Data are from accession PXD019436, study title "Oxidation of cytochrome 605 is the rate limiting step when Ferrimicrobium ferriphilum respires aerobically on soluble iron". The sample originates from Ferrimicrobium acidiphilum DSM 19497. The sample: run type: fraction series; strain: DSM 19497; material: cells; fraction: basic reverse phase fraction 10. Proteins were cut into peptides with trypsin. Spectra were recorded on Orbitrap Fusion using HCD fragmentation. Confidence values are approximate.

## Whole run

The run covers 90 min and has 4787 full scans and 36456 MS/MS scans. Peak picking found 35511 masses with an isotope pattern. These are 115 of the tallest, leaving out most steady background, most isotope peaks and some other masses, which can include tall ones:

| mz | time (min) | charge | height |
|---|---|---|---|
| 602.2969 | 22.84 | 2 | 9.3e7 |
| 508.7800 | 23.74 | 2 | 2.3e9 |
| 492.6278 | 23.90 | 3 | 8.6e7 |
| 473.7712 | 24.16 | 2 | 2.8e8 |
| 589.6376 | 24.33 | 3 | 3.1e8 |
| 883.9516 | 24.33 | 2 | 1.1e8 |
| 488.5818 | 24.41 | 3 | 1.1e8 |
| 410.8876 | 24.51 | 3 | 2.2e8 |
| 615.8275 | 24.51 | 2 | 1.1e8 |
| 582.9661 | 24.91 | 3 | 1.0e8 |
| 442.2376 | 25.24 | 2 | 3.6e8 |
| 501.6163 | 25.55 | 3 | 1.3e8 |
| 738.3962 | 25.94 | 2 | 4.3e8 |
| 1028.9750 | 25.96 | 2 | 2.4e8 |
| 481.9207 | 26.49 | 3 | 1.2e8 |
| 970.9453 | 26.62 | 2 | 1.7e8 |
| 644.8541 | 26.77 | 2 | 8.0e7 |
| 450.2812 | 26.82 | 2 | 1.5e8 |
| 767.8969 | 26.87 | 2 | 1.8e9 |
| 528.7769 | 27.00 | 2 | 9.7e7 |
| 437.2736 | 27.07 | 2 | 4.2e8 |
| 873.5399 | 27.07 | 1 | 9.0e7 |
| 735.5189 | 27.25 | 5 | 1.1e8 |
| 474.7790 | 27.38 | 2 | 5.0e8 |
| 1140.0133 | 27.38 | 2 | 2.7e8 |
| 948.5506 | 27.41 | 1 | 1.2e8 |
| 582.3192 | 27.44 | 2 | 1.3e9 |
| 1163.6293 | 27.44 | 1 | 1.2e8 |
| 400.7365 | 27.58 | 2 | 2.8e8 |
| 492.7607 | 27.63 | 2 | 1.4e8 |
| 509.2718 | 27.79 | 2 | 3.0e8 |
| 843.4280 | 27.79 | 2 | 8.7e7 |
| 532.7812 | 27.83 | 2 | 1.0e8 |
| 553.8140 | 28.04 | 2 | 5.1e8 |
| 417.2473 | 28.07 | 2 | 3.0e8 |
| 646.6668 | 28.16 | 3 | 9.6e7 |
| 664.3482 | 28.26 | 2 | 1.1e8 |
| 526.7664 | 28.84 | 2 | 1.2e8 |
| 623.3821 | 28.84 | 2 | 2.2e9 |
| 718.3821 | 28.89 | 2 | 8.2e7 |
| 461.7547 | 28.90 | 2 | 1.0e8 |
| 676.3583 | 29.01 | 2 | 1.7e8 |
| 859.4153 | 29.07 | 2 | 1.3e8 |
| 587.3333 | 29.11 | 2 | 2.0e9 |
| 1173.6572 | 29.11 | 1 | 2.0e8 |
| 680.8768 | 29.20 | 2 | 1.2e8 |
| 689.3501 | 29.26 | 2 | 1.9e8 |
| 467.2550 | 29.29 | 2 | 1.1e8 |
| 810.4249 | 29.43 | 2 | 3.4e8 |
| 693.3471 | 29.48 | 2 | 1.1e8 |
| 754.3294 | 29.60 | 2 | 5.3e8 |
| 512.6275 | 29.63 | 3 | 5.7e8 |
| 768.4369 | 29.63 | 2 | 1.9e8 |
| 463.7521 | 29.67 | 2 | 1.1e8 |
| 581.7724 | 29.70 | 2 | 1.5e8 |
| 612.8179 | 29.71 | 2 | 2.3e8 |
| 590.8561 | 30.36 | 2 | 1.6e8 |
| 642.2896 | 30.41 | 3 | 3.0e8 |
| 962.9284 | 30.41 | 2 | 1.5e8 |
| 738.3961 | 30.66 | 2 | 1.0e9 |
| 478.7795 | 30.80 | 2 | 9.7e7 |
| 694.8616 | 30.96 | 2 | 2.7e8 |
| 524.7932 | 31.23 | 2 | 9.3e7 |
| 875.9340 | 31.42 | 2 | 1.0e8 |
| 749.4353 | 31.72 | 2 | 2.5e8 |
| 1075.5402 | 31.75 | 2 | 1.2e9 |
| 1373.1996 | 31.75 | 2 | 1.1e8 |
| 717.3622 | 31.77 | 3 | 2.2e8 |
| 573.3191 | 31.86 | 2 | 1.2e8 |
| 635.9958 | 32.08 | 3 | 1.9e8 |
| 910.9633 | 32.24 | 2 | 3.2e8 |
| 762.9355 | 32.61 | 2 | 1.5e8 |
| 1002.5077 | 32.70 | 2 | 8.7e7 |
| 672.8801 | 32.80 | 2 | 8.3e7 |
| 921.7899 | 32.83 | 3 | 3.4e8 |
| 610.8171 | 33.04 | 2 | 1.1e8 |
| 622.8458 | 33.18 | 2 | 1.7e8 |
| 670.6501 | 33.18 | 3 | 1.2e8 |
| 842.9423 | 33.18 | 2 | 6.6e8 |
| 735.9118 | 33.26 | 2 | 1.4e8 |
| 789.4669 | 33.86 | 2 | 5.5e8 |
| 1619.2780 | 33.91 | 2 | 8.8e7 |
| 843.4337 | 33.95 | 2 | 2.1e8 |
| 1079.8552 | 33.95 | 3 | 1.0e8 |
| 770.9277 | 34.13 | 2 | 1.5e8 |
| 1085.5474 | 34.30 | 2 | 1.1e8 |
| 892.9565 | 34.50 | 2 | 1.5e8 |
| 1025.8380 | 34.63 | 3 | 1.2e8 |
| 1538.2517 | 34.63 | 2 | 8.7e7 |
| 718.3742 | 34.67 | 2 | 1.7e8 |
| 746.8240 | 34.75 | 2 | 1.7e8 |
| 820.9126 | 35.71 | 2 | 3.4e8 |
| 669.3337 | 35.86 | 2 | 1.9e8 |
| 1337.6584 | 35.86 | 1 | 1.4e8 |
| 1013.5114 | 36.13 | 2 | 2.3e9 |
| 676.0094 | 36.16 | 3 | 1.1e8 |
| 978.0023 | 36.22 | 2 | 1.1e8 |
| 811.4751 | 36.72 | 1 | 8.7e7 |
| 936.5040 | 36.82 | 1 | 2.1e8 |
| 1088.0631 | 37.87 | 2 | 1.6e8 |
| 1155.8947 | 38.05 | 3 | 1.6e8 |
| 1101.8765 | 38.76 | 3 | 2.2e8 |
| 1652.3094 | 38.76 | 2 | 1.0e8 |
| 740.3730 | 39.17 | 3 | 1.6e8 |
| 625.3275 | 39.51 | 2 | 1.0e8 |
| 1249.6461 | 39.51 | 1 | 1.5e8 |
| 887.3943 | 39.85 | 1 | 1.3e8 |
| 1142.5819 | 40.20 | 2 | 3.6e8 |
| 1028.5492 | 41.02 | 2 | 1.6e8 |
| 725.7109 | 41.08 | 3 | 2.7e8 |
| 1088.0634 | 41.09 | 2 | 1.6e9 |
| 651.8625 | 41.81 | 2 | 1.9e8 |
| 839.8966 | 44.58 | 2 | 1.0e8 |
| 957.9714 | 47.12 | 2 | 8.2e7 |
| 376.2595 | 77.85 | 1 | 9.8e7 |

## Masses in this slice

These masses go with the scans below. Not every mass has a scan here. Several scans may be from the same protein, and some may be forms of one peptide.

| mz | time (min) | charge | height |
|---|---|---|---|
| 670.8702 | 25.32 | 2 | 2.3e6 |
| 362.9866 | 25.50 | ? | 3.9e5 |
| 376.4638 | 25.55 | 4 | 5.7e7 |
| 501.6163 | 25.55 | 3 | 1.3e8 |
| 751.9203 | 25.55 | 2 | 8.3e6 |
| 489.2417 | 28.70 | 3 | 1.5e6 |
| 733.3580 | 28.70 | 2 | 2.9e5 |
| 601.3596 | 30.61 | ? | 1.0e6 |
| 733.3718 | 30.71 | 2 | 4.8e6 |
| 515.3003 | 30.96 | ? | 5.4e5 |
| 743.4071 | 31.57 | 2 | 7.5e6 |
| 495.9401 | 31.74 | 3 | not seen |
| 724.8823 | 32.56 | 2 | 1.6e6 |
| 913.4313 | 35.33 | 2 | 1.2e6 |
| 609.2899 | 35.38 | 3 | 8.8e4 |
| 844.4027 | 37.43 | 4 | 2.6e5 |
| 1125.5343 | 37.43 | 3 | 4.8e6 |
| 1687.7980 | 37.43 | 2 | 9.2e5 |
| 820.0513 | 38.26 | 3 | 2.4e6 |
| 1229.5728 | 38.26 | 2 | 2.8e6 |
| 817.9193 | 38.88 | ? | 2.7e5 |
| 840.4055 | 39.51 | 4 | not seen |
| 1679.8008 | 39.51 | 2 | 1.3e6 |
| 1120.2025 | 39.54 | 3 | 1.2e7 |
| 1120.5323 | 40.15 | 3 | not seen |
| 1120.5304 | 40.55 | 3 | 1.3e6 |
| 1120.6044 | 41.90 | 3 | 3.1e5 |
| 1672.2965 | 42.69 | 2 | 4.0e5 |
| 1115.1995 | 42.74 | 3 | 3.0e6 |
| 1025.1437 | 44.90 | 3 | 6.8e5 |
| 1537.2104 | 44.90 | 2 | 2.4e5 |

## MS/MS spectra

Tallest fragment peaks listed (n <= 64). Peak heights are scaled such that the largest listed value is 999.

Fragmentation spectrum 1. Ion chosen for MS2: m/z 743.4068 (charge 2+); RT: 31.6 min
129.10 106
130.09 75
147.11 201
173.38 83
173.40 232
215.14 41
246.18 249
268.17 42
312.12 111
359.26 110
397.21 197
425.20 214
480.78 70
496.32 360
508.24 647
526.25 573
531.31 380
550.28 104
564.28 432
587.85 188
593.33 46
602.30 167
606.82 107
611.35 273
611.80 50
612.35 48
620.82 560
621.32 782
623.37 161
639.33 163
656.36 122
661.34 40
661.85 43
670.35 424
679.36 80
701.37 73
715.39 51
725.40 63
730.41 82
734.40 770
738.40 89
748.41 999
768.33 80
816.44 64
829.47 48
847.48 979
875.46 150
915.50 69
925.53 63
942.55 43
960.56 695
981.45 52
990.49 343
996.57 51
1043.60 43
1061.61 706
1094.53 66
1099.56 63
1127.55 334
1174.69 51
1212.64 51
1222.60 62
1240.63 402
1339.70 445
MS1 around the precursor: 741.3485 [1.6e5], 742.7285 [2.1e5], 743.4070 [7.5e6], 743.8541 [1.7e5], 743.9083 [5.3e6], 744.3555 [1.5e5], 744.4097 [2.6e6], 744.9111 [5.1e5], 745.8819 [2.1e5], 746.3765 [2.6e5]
Peaks accounted for:
ion	m/z
y1	147.11
y2	246.18
y3	359.26
y4	496.32
y5	611.35
y6	748.41
y7	847.48
y8	960.56
y8²⁺	480.78
y9	1061.61
y9²⁺	531.31
y10	1174.69
y10²⁺	587.85
y11²⁺	623.37
b3	312.12
b4	425.20
b5	526.25
b6	639.33
b7	738.40
b8	875.46
b9	990.49
b10	1127.55
b10²⁺	564.28
b11	1240.63
b11²⁺	620.82
b12	1339.70
b12²⁺	670.35
y1-H2O	129.10
y1-NH3	130.09
y6-H2O	730.41
y7-H2O	829.47
y8-H2O	942.55
y9-H2O	1043.60
b5-H2O	508.24
b6-H2O	621.32
b12-H2O²⁺	661.34
a4	397.21
a10	1099.56
a11	1212.64
p-H2O²⁺	734.40
LT internal	215.14
Top candidate: [Gln->pyro-Glu]-QEALTLVHDHLVK 0.99
From: Putative ABC transporter-binding protein (FEAC_27220, A0A0D8FQH5)

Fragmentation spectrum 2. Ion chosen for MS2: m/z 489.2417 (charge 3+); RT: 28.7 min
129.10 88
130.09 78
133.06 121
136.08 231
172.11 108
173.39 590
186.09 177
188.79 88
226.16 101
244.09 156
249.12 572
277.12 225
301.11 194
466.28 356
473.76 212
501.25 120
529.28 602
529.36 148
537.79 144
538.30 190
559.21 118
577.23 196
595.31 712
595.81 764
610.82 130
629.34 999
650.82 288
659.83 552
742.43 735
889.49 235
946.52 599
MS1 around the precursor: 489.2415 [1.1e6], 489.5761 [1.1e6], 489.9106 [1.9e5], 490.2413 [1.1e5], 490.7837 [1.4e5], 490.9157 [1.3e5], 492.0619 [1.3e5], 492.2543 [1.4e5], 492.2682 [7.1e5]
Peaks accounted for:
ion	m/z
y3	466.28
y4	629.34
y5	742.43
y6	889.49
y7	946.52
y7²⁺	473.76
y8²⁺	537.79
y9²⁺	595.31
y10²⁺	659.83
b2	277.12
b5	577.23
y1-H2O	129.10
y1-NH3	130.09
y8-NH3²⁺	529.28
y10-H2O²⁺	650.82
b5-H2O	559.21
a2	249.12
DQ internal	244.09
DQG internal	301.11
imm(Y)	136.08
y8²⁺ iso1	538.30
y9²⁺ iso1	595.81
Top candidate: FEDQGFLYYRK 0.99
From: Putative ABC transporter-binding protein (FEAC_27220, A0A0D8FQH5)

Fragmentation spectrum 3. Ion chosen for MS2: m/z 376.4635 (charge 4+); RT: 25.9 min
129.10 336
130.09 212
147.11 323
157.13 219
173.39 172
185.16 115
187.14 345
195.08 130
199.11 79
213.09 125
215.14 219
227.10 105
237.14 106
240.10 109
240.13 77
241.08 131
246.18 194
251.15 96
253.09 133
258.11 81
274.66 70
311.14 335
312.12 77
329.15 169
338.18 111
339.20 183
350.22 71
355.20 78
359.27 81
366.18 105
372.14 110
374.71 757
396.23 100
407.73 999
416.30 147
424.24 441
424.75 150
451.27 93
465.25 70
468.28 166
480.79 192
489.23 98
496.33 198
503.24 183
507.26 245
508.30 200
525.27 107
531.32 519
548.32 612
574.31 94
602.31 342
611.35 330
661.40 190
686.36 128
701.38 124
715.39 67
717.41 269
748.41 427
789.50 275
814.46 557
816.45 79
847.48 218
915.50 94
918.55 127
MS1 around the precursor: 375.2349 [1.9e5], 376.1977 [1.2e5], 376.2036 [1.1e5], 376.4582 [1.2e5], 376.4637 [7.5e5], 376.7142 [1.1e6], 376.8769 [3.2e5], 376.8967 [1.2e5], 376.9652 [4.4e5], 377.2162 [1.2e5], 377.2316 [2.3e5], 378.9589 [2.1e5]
Compared with scan 1, the neutral mass is about 17.03 Da heavier. Shared peaks include that scan's y2, y3, y4, y5, y6, y7, y8²⁺ and y9²⁺. Shifted by that mass: scan 1's b3 to 329.15.
Peaks accounted for:
ion	m/z
y1	147.11
y2	246.18
y3	359.27
y4	496.33
y5	611.35
y6	748.41
y6²⁺	374.71
y7	847.48
y7²⁺	424.24
y8²⁺	480.79
y9²⁺	531.32
b2	258.11
b3	329.15
y1-H2O	129.10
y1-NH3	130.09
b2-H2O	240.10
b2-NH3	241.08
b3-H2O	311.14
b3-NH3	312.12
b5-H2O	525.27
LVH internal	350.22
DHL internal	366.18
TLVH internal	451.27
LVHD internal	465.25
HDHL internal	503.24
Top candidate: QEALTLVHDHLVK 0.99
From: Putative ABC transporter-binding protein (FEAC_27220, A0A0D8FQH5)

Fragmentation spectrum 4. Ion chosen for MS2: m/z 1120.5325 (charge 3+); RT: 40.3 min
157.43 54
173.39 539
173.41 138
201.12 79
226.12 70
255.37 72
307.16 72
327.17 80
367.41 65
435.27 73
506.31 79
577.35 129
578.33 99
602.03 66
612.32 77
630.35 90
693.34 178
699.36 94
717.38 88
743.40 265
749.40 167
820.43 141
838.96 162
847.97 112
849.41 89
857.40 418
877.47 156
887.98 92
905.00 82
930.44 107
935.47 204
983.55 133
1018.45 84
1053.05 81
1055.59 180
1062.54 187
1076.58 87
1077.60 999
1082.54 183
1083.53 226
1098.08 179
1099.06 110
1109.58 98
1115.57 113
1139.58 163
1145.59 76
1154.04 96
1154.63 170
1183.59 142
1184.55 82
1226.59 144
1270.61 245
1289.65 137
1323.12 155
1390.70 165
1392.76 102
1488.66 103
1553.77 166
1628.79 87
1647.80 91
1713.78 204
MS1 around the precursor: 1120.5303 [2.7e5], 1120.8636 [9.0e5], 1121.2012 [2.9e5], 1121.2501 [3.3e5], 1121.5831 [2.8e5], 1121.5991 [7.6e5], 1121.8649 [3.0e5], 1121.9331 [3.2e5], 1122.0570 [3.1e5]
Peaks accounted for:
ion	m/z
y3	435.27
y4	506.31
y5	577.35
y7	749.40
y8	820.43
y9	935.47
y10	1082.54
y11	1183.59
y12	1270.61
y14	1488.66
y16	1713.78
y16²⁺	857.40
b2	201.12
b7	630.35
b8	717.38
b12	1055.59
b8-H2O	699.36
b17-H2O	1628.79
ASPA internal	327.17
Top candidate: SLITSGASPAAVTTMEEPQAM[Oxidation]STFN[Deamidated]AGDAAFLR 0.90
From: Putative ABC transporter-binding protein (FEAC_27220, A0A0D8FQH5)

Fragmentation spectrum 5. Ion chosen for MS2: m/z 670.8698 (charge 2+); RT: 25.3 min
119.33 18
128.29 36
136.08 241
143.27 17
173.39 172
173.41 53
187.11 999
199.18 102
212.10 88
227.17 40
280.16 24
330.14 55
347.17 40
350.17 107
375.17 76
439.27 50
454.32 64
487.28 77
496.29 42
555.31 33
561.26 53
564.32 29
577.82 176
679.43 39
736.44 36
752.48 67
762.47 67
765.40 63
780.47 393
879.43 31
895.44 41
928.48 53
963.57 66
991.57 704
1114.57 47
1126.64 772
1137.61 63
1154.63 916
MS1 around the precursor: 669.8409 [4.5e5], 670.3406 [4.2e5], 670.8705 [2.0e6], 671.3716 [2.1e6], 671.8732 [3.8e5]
Peaks accounted for:
ion	m/z
y2	187.11
y3	350.17
y5	561.26
y11	1114.57
b2	227.17
b4	454.32
b7	679.43
b8	780.47
b9²⁺	439.27
b10	991.57
b10²⁺	496.29
b11	1154.63
b11²⁺	577.82
b8-H2O	762.47
b10-H2O²⁺	487.28
b11-NH3	1137.61
a2	199.18
a8	752.48
a10	963.57
a11	1126.64
PN internal	212.10
PNY internal	375.17
imm(Y)	136.08
Top candidate: LIARPAGTPNYPA 0.99
From: Putative ABC transporter-binding protein (FEAC_27220, A0A0D8FQH5)

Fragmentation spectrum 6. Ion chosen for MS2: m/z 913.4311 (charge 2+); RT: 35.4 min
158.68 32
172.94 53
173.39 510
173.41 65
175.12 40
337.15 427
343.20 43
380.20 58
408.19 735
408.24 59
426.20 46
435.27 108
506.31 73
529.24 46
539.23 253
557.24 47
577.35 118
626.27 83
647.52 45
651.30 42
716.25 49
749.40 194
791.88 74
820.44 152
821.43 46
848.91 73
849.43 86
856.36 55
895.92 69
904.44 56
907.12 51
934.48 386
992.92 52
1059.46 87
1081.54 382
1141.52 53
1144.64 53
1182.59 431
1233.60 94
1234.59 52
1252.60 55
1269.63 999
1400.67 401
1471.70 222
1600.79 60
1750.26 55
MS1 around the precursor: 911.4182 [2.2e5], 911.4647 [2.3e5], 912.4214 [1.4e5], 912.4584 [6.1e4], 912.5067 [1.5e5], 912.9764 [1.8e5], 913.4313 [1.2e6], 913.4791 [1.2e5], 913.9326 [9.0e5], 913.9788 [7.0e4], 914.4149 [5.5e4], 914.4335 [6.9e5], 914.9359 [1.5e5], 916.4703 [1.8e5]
Relative to scan 4, this peptide measures about 1533.73 Da lighter. Shared peaks include scan 4's y3, y4, y5, y7 and y8.
Peaks accounted for:
ion	m/z
y1	175.12
y3	435.27
y4	506.31
y5	577.35
y7	749.40
y8	820.44
y9	934.48
y10	1081.54
y11	1182.59
y12	1269.63
y13	1400.67
y14	1471.70
y16²⁺	848.91
b4	426.20
b5	557.24
y12-NH3	1252.60
y15-NH3²⁺	791.88
b3-H2O	337.15
b4-H2O	408.19
b5-H2O	539.23
b10-H2O	1059.46
a5	529.24
Top candidate: EPQAMSTFNAGDAAFLR 0.99
From: Putative ABC transporter-binding protein (FEAC_27220, A0A0D8FQH5)

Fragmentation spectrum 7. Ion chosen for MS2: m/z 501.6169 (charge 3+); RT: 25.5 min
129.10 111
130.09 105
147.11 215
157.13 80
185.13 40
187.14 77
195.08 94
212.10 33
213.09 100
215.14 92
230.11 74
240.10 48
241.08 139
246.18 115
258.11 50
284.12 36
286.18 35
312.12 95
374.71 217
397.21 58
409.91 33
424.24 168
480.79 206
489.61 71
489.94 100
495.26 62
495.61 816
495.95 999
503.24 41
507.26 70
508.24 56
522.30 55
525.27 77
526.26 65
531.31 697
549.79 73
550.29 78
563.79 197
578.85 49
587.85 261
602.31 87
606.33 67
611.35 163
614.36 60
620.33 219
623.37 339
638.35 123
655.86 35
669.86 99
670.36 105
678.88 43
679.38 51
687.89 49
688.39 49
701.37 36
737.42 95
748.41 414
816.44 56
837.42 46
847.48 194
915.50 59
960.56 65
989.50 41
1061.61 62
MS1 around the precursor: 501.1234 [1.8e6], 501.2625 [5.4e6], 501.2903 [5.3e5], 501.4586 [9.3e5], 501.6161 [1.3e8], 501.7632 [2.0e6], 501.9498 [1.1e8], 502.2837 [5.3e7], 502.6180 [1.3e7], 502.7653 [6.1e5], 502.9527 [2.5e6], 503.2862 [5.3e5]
Same neutral mass as scan 3, in a different charge state and at about the same time. Shared peaks include scan 3's y2, y5, y6, y6²⁺, y7, y7²⁺, y8²⁺ and y9²⁺.
Peaks accounted for:
ion	m/z
y1	147.11
y2	246.18
y5	611.35
y6	748.41
y6²⁺	374.71
y7	847.48
y7²⁺	424.24
y8	960.56
y8²⁺	480.79
y9	1061.61
y9²⁺	531.31
y10²⁺	587.85
y11²⁺	623.37
y12²⁺	687.89
b2	258.11
y1-H2O	129.10
y1-NH3	130.09
y9-H2O²⁺	522.30
y10-H2O²⁺	578.85
y11-H2O²⁺	614.36
y12-NH3²⁺	679.38
b2-H2O	240.10
b2-NH3	241.08
b3-NH3	312.12
b5-H2O	525.27
b5-NH3	526.26
b6-H2O	638.35
b7-H2O	737.42
b9-H2O	989.50
b9-H2O²⁺	495.26
b10-H2O²⁺	563.79
b11-H2O²⁺	620.33
b12-H2O²⁺	669.86
a2	230.11
p-H2O³⁺	495.61
AL-CO internal	157.13
AL internal	185.13
LT-CO internal	187.14
LT internal	215.14
ALT internal	286.18
HDHL internal	503.24
p-H2O³⁺ iso1	495.95
b12-H2O²⁺ iso1	670.36
y12²⁺ iso1	688.39
Top candidate: QEALTLVHDHLVK 0.99
From: Putative ABC transporter-binding protein (FEAC_27220, A0A0D8FQH5)

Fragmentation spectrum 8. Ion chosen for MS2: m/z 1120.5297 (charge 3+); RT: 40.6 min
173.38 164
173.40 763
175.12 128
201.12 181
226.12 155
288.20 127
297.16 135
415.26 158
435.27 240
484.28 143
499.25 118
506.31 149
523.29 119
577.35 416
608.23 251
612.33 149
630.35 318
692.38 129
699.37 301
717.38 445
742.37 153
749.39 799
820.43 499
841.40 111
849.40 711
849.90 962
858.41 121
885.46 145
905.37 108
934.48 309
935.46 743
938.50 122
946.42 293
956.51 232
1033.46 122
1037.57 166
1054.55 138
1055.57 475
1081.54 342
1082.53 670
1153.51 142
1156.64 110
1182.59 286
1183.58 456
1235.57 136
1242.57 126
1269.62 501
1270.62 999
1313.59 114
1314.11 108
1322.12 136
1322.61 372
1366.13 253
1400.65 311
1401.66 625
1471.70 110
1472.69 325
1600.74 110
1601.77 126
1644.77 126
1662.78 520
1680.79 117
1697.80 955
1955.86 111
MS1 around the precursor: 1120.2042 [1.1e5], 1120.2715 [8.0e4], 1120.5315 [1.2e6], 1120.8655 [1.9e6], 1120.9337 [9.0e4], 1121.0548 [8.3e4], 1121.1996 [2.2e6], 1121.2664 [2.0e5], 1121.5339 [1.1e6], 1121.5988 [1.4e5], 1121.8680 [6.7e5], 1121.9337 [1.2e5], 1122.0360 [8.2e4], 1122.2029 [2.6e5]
Same precursor as scan 4 and at about the same time. A modification may sit on another residue here, which would move the fragments between the two sites. Shared peaks include that scan's y4, y5, y7, y8, y9, y10, y11 and y12.
Peaks accounted for:
ion	m/z
y1	175.12
y2	288.20
y3	435.27
y4	506.31
y5	577.35
y6	692.38
y7	749.39
y8	820.43
y9	935.46
y10	1082.53
y11	1183.58
y12	1270.62
y13	1401.66
y14	1472.69
y15	1600.74
y16	1697.80
y16²⁺	849.40
y18	1955.86
y25²⁺	1322.12
b2	201.12
b4	415.26
b7	630.35
b8	717.38
b10	885.46
b11	956.51
b12	1055.57
b13	1156.64
b17	1662.78
y16-NH3	1680.79
y25-NH3²⁺	1313.59
b5-H2O	484.28
b7-H2O	612.33
b8-H2O	699.37
b11-H2O	938.50
b12-H2O	1037.57
b17-H2O	1644.77
PQ internal	226.12
PQA internal	297.16
y16²⁺ iso1	849.90
y25²⁺ iso1	1322.61
Top candidate: SLITSGASPAAVTTM[Oxidation]EEPQAMSTFN[Deamidated]AGDAAFLR 0.98
From: Putative ABC transporter-binding protein (FEAC_27220, A0A0D8FQH5)

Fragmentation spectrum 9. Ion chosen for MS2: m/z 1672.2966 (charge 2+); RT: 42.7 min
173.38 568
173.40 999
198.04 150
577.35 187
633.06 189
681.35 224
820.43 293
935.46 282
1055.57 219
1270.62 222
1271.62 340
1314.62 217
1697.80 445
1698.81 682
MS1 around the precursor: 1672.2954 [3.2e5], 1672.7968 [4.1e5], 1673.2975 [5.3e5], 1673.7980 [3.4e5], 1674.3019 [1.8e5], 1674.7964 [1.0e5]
Against scan 8, the neutral mass is about 15.99 Da lighter. Shared peaks include that scan's b12, y5, y8, y9, y12 and y16.
Peaks accounted for:
ion	m/z
y5	577.35
y8	820.43
y9	935.46
y12	1270.62
y16	1697.80
b12	1055.57
y12 iso1	1271.62
y16 iso1	1698.81
Top candidate: SLITSGASPAAVTTMEEPQAMSTFN[Deamidated]AGDAAFLR 0.60
From: Putative ABC transporter-binding protein (FEAC_27220, A0A0D8FQH5), if the peptide is right

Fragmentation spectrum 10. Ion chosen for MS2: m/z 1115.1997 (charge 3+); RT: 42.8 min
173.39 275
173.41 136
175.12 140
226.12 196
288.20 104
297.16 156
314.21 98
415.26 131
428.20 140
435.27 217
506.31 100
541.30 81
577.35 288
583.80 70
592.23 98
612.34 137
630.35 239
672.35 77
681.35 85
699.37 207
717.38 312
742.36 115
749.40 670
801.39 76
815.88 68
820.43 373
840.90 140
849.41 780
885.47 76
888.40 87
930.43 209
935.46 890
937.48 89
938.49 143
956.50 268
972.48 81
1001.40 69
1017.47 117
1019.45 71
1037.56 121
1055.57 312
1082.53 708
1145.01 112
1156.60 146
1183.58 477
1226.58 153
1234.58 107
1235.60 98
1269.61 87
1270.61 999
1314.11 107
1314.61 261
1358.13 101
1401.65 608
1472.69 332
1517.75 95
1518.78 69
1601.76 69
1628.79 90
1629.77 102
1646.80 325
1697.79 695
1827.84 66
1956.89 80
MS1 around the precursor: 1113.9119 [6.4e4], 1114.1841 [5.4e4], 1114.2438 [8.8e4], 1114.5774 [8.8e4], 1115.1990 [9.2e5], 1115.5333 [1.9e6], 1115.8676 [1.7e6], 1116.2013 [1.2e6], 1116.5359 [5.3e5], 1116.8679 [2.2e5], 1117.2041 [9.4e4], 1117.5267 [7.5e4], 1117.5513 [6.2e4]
Against scan 8, this peptide measures about 15.99 Da lighter. The peaks in common include that scan's y9, y10, y11, y12, y13, y14, y16 and y16²⁺. Shifted by that mass, divided by the ion's charge: that scan's b17 to 1646.80, y25²⁺ to 1314.11.
Peaks accounted for:
ion	m/z
y1	175.12
y2	288.20
y3	435.27
y4	506.31
y5	577.35
y7	749.40
y8	820.43
y9	935.46
y10	1082.53
y11	1183.58
y12	1270.61
y13	1401.65
y14	1472.69
y16	1697.79
y16²⁺	849.41
y21²⁺	1145.01
y25²⁺	1314.11
y32²⁺	1628.79
b3	314.21
b4	415.26
b7	630.35
b8	717.38
b10	885.47
b11	956.50
b12	1055.57
b16	1517.75
b17	1646.80
b6-H2O	541.30
b7-H2O	612.34
b8-H2O	699.37
b11-H2O	938.49
b12-H2O	1037.56
PQ internal	226.12
PQA internal	297.16
PQAM internal	428.20
y25²⁺ iso1	1314.61
Top candidate: SLITSGASPAAVTTMEEPQAMSTFN[Deamidated]AGDAAFLR 0.99
From: Putative ABC transporter-binding protein (FEAC_27220, A0A0D8FQH5)

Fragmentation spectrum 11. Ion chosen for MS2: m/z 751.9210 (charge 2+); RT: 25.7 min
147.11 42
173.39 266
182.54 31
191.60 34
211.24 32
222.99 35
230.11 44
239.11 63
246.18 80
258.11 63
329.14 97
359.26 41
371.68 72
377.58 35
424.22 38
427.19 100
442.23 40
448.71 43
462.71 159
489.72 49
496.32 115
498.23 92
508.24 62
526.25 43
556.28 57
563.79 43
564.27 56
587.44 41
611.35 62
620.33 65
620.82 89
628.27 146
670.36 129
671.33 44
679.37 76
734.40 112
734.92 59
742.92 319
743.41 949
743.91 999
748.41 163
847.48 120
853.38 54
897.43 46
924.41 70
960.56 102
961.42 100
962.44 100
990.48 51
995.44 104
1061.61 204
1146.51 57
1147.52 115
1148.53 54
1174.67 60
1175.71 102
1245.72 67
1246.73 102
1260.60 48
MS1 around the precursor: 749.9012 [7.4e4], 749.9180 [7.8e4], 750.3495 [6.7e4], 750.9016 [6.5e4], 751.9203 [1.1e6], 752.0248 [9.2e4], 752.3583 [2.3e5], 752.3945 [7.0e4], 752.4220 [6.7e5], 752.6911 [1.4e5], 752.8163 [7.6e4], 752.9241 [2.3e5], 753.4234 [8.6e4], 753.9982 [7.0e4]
Same neutral mass as scan 7, in a different charge state and at about the same time. Shared peaks include that scan's b2, y1, y2, y5, y6, y7, y8 and y9.
Peaks accounted for:
ion	m/z
y1	147.11
y2	246.18
y3	359.26
y4	496.32
y5	611.35
y6	748.41
y7	847.48
y8	960.56
y9	1061.61
y11	1245.72
b2	258.11
b3	329.14
b4	442.23
y12-NH3²⁺	679.37
b4-H2O	424.22
b5-NH3	526.25
b9-NH3	990.48
b10-H2O²⁺	563.79
b10-NH3²⁺	564.27
b11-H2O²⁺	620.33
b11-NH3²⁺	620.82
b12-NH3²⁺	670.36
a2	230.11
p-H2O²⁺	742.92
p-NH3²⁺	743.41
p-NH3²⁺ iso1	743.91
y11 iso1	1246.73
Top candidate: QEALTLVHDHLVK 0.99
From: Putative ABC transporter-binding protein (FEAC_27220, A0A0D8FQH5)

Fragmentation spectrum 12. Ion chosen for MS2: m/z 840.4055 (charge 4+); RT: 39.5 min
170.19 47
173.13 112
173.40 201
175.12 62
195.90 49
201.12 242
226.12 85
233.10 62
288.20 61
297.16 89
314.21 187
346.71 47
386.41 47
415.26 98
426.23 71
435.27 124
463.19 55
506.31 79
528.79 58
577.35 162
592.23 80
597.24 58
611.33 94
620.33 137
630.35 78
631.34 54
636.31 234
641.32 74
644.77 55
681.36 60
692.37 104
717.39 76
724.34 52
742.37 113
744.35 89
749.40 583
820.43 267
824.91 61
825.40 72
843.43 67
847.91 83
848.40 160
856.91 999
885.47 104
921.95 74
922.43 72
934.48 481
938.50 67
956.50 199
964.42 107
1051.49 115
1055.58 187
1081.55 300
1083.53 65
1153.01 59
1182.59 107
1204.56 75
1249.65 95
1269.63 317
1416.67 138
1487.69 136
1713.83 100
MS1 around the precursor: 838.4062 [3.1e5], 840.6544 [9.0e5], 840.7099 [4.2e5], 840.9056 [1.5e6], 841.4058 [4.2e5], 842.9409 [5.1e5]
Against scan 8, this peptide measures about 0.97 Da lighter. Shared peaks include scan 8's y1, y2, y3, y4, y5, y6, y7 and y8. Shifted by that mass: that scan's y9 to 934.48, y10 to 1081.55, y11 to 1182.59, y12 to 1269.63.
Peaks accounted for:
ion	m/z
y1	175.12
y2	288.20
y3	435.27
y4	506.31
y5	577.35
y6	692.37
y7	749.40
y8	820.43
y9	934.48
y10	1081.55
y11	1182.59
y12	1269.63
y13	1416.67
y14	1487.69
y14²⁺	744.35
y16²⁺	856.91
y19²⁺	1051.49
b2	201.12
b3	314.21
b4	415.26
b7	630.35
b8	717.39
b10	885.47
b11	956.50
b12	1055.58
y16-CH4SO²⁺	824.91
y16-H2O²⁺	847.91
y16-NH3²⁺	848.40
b11-H2O	938.50
a2	173.13
PQ internal	226.12
TM internal	233.10
PQA internal	297.16
TTME internal	463.19
Top candidate: SLITSGASPAAVTTMEEPQAM[Oxidation]STFNAGDAAFLR 0.99
From: Putative ABC transporter-binding protein (FEAC_27220, A0A0D8FQH5)

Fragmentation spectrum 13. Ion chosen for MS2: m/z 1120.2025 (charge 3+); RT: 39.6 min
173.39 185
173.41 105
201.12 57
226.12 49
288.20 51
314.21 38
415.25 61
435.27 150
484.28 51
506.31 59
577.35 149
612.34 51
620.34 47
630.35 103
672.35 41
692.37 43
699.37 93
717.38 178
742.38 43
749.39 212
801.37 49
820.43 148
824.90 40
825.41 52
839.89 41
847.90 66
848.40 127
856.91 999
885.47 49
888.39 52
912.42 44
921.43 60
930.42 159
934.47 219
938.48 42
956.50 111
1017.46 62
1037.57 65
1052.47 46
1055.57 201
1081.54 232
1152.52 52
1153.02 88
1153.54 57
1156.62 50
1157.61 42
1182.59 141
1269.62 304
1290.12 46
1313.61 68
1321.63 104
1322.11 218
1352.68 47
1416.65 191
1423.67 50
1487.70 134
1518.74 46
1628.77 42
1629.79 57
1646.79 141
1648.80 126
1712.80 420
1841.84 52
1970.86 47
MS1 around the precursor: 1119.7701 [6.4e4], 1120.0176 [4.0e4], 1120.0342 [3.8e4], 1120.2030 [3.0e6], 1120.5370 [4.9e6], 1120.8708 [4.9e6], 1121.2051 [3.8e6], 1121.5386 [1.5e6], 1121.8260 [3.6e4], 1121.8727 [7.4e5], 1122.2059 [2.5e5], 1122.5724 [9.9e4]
Same neutral mass as scan 12, at another charge and at about the same time. The peaks in common include that scan's y8, y9, y10, y11, y12, y13, y14 and y16²⁺.
Peaks accounted for:
ion	m/z
y2	288.20
y3	435.27
y4	506.31
y5	577.35
y6	692.37
y7	749.39
y8	820.43
y9	934.47
y10	1081.54
y11	1182.59
y12	1269.62
y13	1416.65
y14	1487.70
y16	1712.80
y16²⁺	856.91
y17	1841.84
y17²⁺	921.43
y21²⁺	1152.52
b2	201.12
b3	314.21
b4	415.25
b7	630.35
b8	717.38
b10	885.47
b11	956.50
b12	1055.57
b13	1156.62
b17	1646.79
y16-CH4SO	1648.80
y16-CH4SO²⁺	824.90
y16-H2O²⁺	847.90
y16-NH3²⁺	848.40
y17-H2O²⁺	912.42
b5-H2O	484.28
b7-H2O	612.34
b8-H2O	699.37
b11-H2O	938.48
b12-H2O	1037.57
b17-H2O	1628.77
PQ internal	226.12
y16-CH4SO²⁺ iso1	825.41
y21²⁺ iso1	1153.02
Top candidate: SLITSGASPAAVTTMEEPQAM[Oxidation]STFNAGDAAFLR 0.99
From: Putative ABC transporter-binding protein (FEAC_27220, A0A0D8FQH5)

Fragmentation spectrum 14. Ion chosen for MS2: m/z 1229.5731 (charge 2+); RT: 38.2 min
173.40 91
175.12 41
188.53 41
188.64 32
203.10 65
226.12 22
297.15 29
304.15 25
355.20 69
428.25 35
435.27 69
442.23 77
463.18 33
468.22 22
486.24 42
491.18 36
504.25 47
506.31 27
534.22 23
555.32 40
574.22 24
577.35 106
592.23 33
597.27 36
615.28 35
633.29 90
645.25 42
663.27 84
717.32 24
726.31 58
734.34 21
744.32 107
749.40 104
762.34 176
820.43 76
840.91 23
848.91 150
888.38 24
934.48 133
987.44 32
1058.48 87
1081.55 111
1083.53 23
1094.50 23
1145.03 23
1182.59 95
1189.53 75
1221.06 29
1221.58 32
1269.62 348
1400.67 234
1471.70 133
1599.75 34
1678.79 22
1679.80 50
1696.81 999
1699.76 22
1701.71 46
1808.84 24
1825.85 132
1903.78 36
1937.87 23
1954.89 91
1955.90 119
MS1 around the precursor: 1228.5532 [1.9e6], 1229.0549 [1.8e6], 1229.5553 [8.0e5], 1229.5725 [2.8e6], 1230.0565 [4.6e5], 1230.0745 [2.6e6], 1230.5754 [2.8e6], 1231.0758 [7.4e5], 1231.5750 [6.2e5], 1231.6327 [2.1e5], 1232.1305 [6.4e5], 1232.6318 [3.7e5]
Relative to scan 6, the neutral mass is about 632.28 Da heavier. Shared peaks include scan 6's y8, y9, y10, y11, y12, y13, y14 and y16²⁺. Shifted by that mass: that scan's b4 to 1058.48 (b10 here), b5 to 1189.53 (b11 here).
Peaks accounted for:
ion	m/z
y1	175.12
y3	435.27
y4	506.31
y5	577.35
y7	749.40
y8	820.43
y9	934.48
y10	1081.55
y11	1182.59
y12	1269.62
y13	1400.67
y14	1471.70
y15	1599.75
y16	1696.81
y16²⁺	848.91
y17	1825.85
y18	1954.89
b5	504.25
b6	633.29
b7	762.34
b9	987.44
b10	1058.48
b11	1189.53
y16-H2O	1678.79
y16-NH3	1679.80
y17-NH3	1808.84
y18-NH3	1937.87
b4-H2O	355.20
b5-H2O	486.24
b6-H2O	615.28
b7-H2O	744.32
a7	734.34
p-NH3²⁺	1221.06
TT internal	203.10
PQ internal	226.12
PQA internal	297.15
TTME internal	463.18
TMEE internal	491.18
y18 iso1	1955.90
Top candidate: AVTTMEEPQAMSTFNAGDAAFLR 0.99
From: Putative ABC transporter-binding protein (FEAC_27220, A0A0D8FQH5)

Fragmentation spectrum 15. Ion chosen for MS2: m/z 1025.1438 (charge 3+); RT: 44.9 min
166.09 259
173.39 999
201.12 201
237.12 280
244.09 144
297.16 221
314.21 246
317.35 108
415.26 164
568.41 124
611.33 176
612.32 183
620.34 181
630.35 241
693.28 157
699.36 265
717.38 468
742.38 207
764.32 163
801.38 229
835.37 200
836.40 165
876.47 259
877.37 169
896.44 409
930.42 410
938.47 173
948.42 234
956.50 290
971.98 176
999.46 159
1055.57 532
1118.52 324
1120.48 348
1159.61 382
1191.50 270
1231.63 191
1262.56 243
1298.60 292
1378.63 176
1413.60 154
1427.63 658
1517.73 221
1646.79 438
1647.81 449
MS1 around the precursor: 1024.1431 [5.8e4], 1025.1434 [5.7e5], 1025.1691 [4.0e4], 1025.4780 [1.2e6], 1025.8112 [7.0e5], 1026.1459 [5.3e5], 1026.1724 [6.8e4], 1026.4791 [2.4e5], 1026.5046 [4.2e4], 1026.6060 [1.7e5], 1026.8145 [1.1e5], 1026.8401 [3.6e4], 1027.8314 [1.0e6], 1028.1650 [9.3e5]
Relative to scan 10, the neutral mass is about 270.17 Da lighter. Recurring here: that scan's b3, b4, b7, b8, b11, b12, b16 and b17. Shifted by that mass: scan 10's y16 to 1427.63 (y14 here).
Peaks accounted for:
ion	m/z
y1	166.09
y2	237.12
y14	1427.63
b2	201.12
b3	314.21
b4	415.26
b7	630.35
b8	717.38
b11	956.50
b12	1055.57
b16	1517.73
b17	1646.79
b8-H2O	699.36
AGD internal	244.09
PQA internal	297.16
Top candidate: SLITSGASPAAVTTMEEPQAMSTFNAGDAAF 0.90
From: Putative ABC transporter-binding protein (FEAC_27220, A0A0D8FQH5)

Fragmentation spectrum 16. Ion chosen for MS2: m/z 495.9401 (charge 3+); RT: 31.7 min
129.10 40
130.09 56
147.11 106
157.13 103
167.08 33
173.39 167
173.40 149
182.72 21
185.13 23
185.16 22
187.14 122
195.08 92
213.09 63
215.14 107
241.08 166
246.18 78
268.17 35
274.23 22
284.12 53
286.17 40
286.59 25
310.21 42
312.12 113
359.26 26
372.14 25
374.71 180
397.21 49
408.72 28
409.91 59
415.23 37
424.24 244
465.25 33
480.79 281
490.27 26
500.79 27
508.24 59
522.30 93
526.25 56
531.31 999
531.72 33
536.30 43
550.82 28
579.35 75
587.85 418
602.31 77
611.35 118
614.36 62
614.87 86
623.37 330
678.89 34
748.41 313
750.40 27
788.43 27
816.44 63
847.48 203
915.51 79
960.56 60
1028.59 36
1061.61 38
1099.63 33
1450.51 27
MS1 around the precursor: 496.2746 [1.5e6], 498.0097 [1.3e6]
The same neutral mass as scan 1, in a different charge state and at about the same time. Recurring here: that scan's y6, y7, y8, y8²⁺, y9, y9²⁺, y10²⁺ and y11²⁺.
Peaks accounted for:
ion	m/z
y1	147.11
y2	246.18
y3	359.26
y5	611.35
y6	748.41
y6²⁺	374.71
y7	847.48
y7²⁺	424.24
y8	960.56
y8²⁺	480.79
y9	1061.61
y9²⁺	531.31
y10²⁺	587.85
y11²⁺	623.37
b2	241.08
b3	312.12
b5	526.25
y1-H2O	129.10
y1-NH3	130.09
y7-H2O²⁺	415.23
y9-H2O²⁺	522.30
y11-H2O²⁺	614.36
y12-H2O²⁺	678.89
b5-H2O	508.24
a2	213.09
a3	284.12
p-NH3³⁺	490.27
AL-CO internal	157.13
AL internal	185.13
LT-CO internal	187.14
LT internal	215.14
ALT-H2O internal	268.17
ALT internal	286.17
Top candidate: [Gln->pyro-Glu]-QEALTLVHDHLVK 0.99
From: Putative ABC transporter-binding protein (FEAC_27220, A0A0D8FQH5)

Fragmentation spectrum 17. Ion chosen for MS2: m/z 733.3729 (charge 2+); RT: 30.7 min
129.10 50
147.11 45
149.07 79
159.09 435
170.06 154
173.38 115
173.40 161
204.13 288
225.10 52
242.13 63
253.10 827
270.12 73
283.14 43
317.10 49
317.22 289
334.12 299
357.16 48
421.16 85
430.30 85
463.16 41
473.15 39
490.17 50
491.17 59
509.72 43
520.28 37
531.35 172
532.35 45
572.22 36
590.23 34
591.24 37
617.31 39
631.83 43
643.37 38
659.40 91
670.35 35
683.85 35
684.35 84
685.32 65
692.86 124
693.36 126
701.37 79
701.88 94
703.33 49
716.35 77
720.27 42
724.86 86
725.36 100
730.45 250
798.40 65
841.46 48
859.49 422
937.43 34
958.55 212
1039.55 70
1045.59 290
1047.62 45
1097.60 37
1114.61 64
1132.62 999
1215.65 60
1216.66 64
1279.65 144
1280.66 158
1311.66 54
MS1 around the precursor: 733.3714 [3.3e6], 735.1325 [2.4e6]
Peaks accounted for:
ion	m/z
y1	147.11
y2	204.13
y3	317.22
y4	430.30
y5	531.35
y6	659.40
y7	730.45
y8	859.49
y9	958.55
y10	1045.59
y11	1132.62
y12	1279.65
b2	334.12
b3	421.16
y1-H2O	129.10
y11-H2O	1114.61
y12-CH4SO	1215.65
b2-CH4SO	270.12
b3-CH4SO	357.16
b4-H2O	490.17
p-CH4SO²⁺	701.37
p-NH3²⁺	724.86
imm(W)	159.09
p-CH4SO²⁺ iso1	701.88
p-NH3²⁺ iso1	725.36
y12-CH4SO iso1	1216.66
y12 iso1	1280.66
Top candidate: WM[Oxidation]SSVQ[Deamidated]AQTILGK 0.99
From: Putative ABC transporter-binding protein (FEAC_27220, A0A0D8FQH5)

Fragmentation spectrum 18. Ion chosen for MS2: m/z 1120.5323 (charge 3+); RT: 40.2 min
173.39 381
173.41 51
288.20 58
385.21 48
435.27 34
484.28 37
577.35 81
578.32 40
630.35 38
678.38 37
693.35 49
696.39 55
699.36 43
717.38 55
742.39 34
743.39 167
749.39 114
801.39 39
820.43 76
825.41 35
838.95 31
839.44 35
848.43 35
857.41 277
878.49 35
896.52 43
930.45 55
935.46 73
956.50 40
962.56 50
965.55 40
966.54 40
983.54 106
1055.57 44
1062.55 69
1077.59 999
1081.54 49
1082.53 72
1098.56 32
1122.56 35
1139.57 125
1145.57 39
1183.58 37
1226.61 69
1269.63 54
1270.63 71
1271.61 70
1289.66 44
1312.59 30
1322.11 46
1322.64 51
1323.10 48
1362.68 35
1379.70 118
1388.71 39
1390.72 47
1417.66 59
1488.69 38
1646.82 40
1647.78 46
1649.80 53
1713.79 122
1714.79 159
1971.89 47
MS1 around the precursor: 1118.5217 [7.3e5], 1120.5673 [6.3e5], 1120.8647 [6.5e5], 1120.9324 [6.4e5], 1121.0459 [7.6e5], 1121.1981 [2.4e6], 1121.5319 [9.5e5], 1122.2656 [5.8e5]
Same precursor as scan 4 and at about the same time. The peaks in common include that scan's y7, y8, y9, y10, y11, y14, y16 and y16²⁺.
Peaks accounted for:
ion	m/z
y2	288.20
y3	435.27
y5	577.35
y7	749.39
y8	820.43
y9	935.46
y10	1082.53
y11	1183.58
y13	1417.66
y14	1488.69
y16	1713.79
y16²⁺	857.41
y18	1971.89
y25²⁺	1322.11
b7	630.35
b8	717.38
b11	956.50
b12	1055.57
b15	1388.71
b17	1646.82
y16-CH4SO	1649.80
b5-H2O	484.28
b8-H2O	699.36
y16 iso1	1714.79
Top candidate: SLITSGASPAAVTTMEEPQAM[Oxidation]STFN[Deamidated]AGDAAFLR 0.99
From: Putative ABC transporter-binding protein (FEAC_27220, A0A0D8FQH5)

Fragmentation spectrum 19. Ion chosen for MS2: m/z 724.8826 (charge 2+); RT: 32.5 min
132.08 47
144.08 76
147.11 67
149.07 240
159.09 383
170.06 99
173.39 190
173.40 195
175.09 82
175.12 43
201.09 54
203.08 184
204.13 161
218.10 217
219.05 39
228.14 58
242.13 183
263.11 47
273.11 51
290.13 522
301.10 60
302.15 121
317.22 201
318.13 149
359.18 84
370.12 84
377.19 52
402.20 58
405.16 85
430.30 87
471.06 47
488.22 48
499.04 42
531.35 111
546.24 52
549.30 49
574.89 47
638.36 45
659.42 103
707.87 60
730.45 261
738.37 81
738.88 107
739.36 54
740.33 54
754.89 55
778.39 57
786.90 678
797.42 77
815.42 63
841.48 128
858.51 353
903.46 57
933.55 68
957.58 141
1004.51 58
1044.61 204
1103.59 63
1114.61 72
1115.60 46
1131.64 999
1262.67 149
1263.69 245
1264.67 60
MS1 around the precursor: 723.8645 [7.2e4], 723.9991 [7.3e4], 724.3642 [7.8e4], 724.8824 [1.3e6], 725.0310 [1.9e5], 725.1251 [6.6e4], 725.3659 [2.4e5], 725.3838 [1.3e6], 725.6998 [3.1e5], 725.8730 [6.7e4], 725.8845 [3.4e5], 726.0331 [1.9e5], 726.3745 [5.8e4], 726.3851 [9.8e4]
Against scan 17, the neutral mass is about 16.98 Da lighter. Recurring here: that scan's y1, y2, y3, y4, y5, y6 and y7. Moved by the same mass: that scan's y12 to 1262.67.
Peaks accounted for:
ion	m/z
y1	147.11
y2	204.13
y3	317.22
y4	430.30
y5	531.35
y6	659.42
y7	730.45
y8	858.51
y9	957.58
y10	1044.61
y11	1131.64
y12	1262.67
b2	318.13
b3	405.16
y8-NH3	841.48
y11-NH3	1114.61
a2	290.13
VQ internal	228.14
SSVQ internal	402.20
imm(W)	159.09
Top candidate: WMSSVQAQTILGK 0.99
From: Putative ABC transporter-binding protein (FEAC_27220, A0A0D8FQH5)

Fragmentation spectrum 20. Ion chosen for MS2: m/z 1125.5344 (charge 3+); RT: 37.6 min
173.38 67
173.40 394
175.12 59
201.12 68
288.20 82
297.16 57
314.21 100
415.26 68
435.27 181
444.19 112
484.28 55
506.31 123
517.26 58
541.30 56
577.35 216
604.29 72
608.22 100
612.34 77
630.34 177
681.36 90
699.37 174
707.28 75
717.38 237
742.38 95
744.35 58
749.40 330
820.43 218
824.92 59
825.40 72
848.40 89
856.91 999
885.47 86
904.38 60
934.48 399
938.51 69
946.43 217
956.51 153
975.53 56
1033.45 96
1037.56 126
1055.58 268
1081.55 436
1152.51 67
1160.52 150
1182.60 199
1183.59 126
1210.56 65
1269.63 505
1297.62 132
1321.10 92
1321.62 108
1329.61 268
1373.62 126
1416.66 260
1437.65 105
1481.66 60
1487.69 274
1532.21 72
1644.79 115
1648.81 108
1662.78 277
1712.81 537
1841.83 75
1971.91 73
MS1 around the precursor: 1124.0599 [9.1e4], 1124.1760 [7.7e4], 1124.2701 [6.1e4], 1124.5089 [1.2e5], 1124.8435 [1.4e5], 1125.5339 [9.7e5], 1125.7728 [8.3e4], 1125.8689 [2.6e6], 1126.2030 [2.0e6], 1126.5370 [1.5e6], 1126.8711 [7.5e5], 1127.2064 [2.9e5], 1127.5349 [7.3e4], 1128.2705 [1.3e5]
Compared with scan 12, the neutral mass is about 15.99 Da heavier. Shared peaks include scan 12's y9, y10, y11, y12, y13, y14, y14²⁺ and y16²⁺.
Peaks accounted for:
ion	m/z
y1	175.12
y2	288.20
y3	435.27
y4	506.31
y5	577.35
y7	749.40
y8	820.43
y9	934.48
y10	1081.55
y11	1182.60
y12	1269.63
y13	1416.66
y14	1487.69
y14²⁺	744.35
y16	1712.81
y16²⁺	856.91
y21²⁺	1160.52
y25²⁺	1329.61
b2	201.12
b3	314.21
b4	415.26
b7	630.34
b8	717.38
b10	885.47
b11	956.51
b12	1055.58
b17	1662.78
y16-CH4SO	1648.81
y16-NH3²⁺	848.40
y25-CH4SO²⁺	1297.62
y25-NH3²⁺	1321.10
b5-H2O	484.28
b6-H2O	541.30
b7-H2O	612.34
b8-H2O	699.37
b12-H2O	1037.56
b17-H2O	1644.79
PQA internal	297.16
PQAM[Oxidation] internal	444.19
Top candidate: SLITSGASPAAVTTM[Oxidation]EEPQAM[Oxidation]STFNAGDAAFLR 0.99
From: Putative ABC transporter-binding protein (FEAC_27220, A0A0D8FQH5)

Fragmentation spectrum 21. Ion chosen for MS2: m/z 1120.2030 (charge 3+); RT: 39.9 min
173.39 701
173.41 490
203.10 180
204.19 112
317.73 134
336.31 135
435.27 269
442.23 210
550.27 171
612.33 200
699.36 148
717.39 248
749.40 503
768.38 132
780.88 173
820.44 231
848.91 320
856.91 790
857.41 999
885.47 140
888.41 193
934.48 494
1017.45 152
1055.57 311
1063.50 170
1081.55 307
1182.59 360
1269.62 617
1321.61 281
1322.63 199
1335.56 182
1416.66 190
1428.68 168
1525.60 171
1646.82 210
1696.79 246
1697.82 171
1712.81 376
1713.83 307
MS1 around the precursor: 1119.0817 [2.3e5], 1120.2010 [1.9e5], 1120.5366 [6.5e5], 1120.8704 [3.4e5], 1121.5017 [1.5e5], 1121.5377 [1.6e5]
Same precursor as scan 13 and at about the same time. Shared peaks include that scan's y8, y9, y10, y11, y12, y13, y16 and y16²⁺.
Peaks accounted for:
ion	m/z
y3	435.27
y7	749.40
y8	820.44
y9	934.48
y10	1081.55
y11	1182.59
y12	1269.62
y13	1416.66
y16	1712.81
y16²⁺	856.91
y25²⁺	1321.61
b8	717.39
b10	885.47
b12	1055.57
b17	1646.82
b7-H2O	612.33
b8-H2O	699.36
TT internal	203.10
y16²⁺ iso1	857.41
Top candidate: SLITSGASPAAVTTMEEPQAM[Oxidation]STFNAGDAAFLR 0.90
From: Putative ABC transporter-binding protein (FEAC_27220, A0A0D8FQH5)

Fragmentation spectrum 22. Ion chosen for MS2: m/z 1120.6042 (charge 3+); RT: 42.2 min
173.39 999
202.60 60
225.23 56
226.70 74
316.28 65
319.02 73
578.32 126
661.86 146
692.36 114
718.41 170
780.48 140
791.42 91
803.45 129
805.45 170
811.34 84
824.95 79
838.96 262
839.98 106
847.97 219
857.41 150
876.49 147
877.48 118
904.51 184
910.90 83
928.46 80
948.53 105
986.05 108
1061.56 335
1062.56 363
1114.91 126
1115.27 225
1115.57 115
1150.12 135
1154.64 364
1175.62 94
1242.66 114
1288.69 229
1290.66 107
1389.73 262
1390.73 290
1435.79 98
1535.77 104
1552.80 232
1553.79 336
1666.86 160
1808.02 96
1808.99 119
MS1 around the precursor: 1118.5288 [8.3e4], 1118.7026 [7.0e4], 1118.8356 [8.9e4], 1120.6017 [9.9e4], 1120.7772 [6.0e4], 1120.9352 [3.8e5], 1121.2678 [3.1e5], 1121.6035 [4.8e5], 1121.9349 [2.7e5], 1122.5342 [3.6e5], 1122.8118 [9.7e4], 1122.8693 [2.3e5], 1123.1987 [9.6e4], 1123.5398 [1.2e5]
Peaks accounted for:
ion	m/z
y6	578.32
y7	692.36
y8	805.45
y9	876.49
y11	1061.56
y13	1288.69
y14	1389.73
y15	1552.80
y25²⁺	1290.66
b8	780.48
b11	1154.64
b13²⁺	661.86
b14	1435.79
b14²⁺	718.41
b17²⁺	847.97
b18	1808.02
b18²⁺	904.51
b19²⁺	986.05
b22²⁺	1150.12
b24²⁺	1242.66
y15-NH3	1535.77
y16-NH3²⁺	824.95
b16-H2O²⁺	803.45
b17-H2O²⁺	838.96
y11 iso1	1062.56
y14 iso1	1390.73
Top candidate: LIARPAGTPNYPALSTAIYTNINAALNGSTSVK 0.90
From: Putative ABC transporter-binding protein (FEAC_27220, A0A0D8FQH5)

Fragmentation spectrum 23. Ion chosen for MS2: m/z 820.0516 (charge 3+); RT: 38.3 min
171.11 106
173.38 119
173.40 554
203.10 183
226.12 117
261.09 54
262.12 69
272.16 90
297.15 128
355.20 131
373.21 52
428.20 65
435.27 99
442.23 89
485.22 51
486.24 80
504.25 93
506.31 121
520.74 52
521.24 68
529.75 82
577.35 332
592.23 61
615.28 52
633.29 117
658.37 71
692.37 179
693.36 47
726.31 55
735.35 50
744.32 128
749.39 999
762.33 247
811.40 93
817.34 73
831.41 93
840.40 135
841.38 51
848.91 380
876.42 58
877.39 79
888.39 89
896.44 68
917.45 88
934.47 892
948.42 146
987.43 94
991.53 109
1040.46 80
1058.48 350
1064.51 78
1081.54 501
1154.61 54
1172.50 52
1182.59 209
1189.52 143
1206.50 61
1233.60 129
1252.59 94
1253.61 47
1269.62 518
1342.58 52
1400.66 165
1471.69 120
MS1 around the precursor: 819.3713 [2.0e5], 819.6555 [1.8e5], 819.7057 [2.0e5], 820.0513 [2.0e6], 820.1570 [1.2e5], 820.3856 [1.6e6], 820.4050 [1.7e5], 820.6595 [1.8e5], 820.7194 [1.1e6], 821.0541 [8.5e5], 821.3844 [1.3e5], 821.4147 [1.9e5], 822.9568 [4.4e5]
The same neutral mass as scan 14, in a different charge state and at about the same time. The peaks in common include scan 14's y7, y9, y10, y11, y12, y13, y14 and y16²⁺.
Peaks accounted for:
ion	m/z
y3	435.27
y4	506.31
y5	577.35
y6	692.37
y7	749.39
y9	934.47
y10	1081.54
y11	1182.59
y12	1269.62
y13	1400.66
y14	1471.69
y16²⁺	848.91
b2	171.11
b3	272.16
b4	373.21
b5	504.25
b6	633.29
b7	762.33
b9	987.43
b10	1058.48
b11	1189.52
y9-NH3	917.45
y10-NH3	1064.51
y12-NH3	1252.59
y16-NH3²⁺	840.40
b4-H2O	355.20
b5-H2O	486.24
b6-H2O	615.28
b7-H2O	744.32
b8-H2O	841.38
b10-H2O	1040.46
b11-NH3	1172.50
TT internal	203.10
PQ internal	226.12
ME internal	261.09
FN internal	262.12
PQA internal	297.15
PQAM internal	428.20
Top candidate: AVTTMEEPQAMSTFNAGDAAFLR 0.99
From: Putative ABC transporter-binding protein (FEAC_27220, A0A0D8FQH5)

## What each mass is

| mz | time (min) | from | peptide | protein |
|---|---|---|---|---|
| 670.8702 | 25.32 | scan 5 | LIARPAGTPNYPA | Putative ABC transporter-binding protein (A0A0D8FQH5) |
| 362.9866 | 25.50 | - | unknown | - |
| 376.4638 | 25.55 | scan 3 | QEALTLVHDHLVK | Putative ABC transporter-binding protein (A0A0D8FQH5) |
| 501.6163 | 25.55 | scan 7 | QEALTLVHDHLVK | Putative ABC transporter-binding protein (A0A0D8FQH5) |
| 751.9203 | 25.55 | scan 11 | QEALTLVHDHLVK | Putative ABC transporter-binding protein (A0A0D8FQH5) |
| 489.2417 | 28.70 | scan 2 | FEDQGFLYYRK | Putative ABC transporter-binding protein (A0A0D8FQH5) |
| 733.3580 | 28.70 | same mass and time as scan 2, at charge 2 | FEDQGFLYYRK | Putative ABC transporter-binding protein (A0A0D8FQH5) |
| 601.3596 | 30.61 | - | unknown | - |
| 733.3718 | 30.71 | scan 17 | WM[Oxidation]SSVQ[Deamidated]AQTILGK | Putative ABC transporter-binding protein (A0A0D8FQH5) |
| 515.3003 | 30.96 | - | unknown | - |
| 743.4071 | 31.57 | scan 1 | [Gln->pyro-Glu]-QEALTLVHDHLVK | Putative ABC transporter-binding protein (A0A0D8FQH5) |
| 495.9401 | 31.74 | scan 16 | [Gln->pyro-Glu]-QEALTLVHDHLVK | Putative ABC transporter-binding protein (A0A0D8FQH5) |
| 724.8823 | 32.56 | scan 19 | WMSSVQAQTILGK | Putative ABC transporter-binding protein (A0A0D8FQH5) |
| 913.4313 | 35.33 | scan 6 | EPQAMSTFNAGDAAFLR | Putative ABC transporter-binding protein (A0A0D8FQH5) |
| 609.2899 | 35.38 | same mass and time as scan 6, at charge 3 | EPQAMSTFNAGDAAFLR | Putative ABC transporter-binding protein (A0A0D8FQH5) |
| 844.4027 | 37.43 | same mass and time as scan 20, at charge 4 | SLITSGASPAAVTTM[Oxidation]EEPQAM[Oxidation]STFNAGDAAFLR | Putative ABC transporter-binding protein (A0A0D8FQH5) |
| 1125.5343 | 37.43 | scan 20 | SLITSGASPAAVTTM[Oxidation]EEPQAM[Oxidation]STFNAGDAAFLR | Putative ABC transporter-binding protein (A0A0D8FQH5) |
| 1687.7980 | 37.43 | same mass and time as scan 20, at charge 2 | SLITSGASPAAVTTM[Oxidation]EEPQAM[Oxidation]STFNAGDAAFLR | Putative ABC transporter-binding protein (A0A0D8FQH5) |
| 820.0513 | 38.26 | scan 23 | AVTTMEEPQAMSTFNAGDAAFLR | Putative ABC transporter-binding protein (A0A0D8FQH5) |
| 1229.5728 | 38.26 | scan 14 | AVTTMEEPQAMSTFNAGDAAFLR | Putative ABC transporter-binding protein (A0A0D8FQH5) |
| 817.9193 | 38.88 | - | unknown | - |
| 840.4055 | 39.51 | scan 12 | SLITSGASPAAVTTMEEPQAM[Oxidation]STFNAGDAAFLR | Putative ABC transporter-binding protein (A0A0D8FQH5) |
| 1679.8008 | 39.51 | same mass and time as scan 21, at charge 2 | SLITSGASPAAVTTMEEPQAM[Oxidation]STFNAGDAAFLR | Putative ABC transporter-binding protein (A0A0D8FQH5) |
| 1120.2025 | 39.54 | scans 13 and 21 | SLITSGASPAAVTTMEEPQAM[Oxidation]STFNAGDAAFLR | Putative ABC transporter-binding protein (A0A0D8FQH5) |
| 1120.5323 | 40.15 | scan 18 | SLITSGASPAAVTTMEEPQAM[Oxidation]STFN[Deamidated]AGDAAFLR | Putative ABC transporter-binding protein (A0A0D8FQH5) |
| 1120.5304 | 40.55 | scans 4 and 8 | SLITSGASPAAVTTM[Oxidation]EEPQAMSTFN[Deamidated]AGDAAFLR | Putative ABC transporter-binding protein (A0A0D8FQH5) |
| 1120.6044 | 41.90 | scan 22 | LIARPAGTPNYPALSTAIYTNINAALNGSTSVK | Putative ABC transporter-binding protein (A0A0D8FQH5) |
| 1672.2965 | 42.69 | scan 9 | SLITSGASPAAVTTMEEPQAMSTFN[Deamidated]AGDAAFLR (uncertain) | Putative ABC transporter-binding protein (A0A0D8FQH5), if the peptide is right |
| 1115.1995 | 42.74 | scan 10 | SLITSGASPAAVTTMEEPQAMSTFN[Deamidated]AGDAAFLR | Putative ABC transporter-binding protein (A0A0D8FQH5) |
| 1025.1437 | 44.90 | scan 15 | SLITSGASPAAVTTMEEPQAMSTFNAGDAAF | Putative ABC transporter-binding protein (A0A0D8FQH5) |
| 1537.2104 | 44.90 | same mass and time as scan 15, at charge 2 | SLITSGASPAAVTTMEEPQAMSTFNAGDAAF | Putative ABC transporter-binding protein (A0A0D8FQH5) |

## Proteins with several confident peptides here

- Scans 1, 2, 3, 4, 5, 6, 7, 8, 10, 11, 12, 13, 14, 15, 16, 17, 18, 19, 20, 21, 22 and 23: 9 peptides of Putative ABC transporter-binding protein (FEAC_27220, A0A0D8FQH5). These scans cover residues 162-172, 191-203, 255-287, 350-362 and 395-427 of its 445 residues. Scan 9 may belong here too.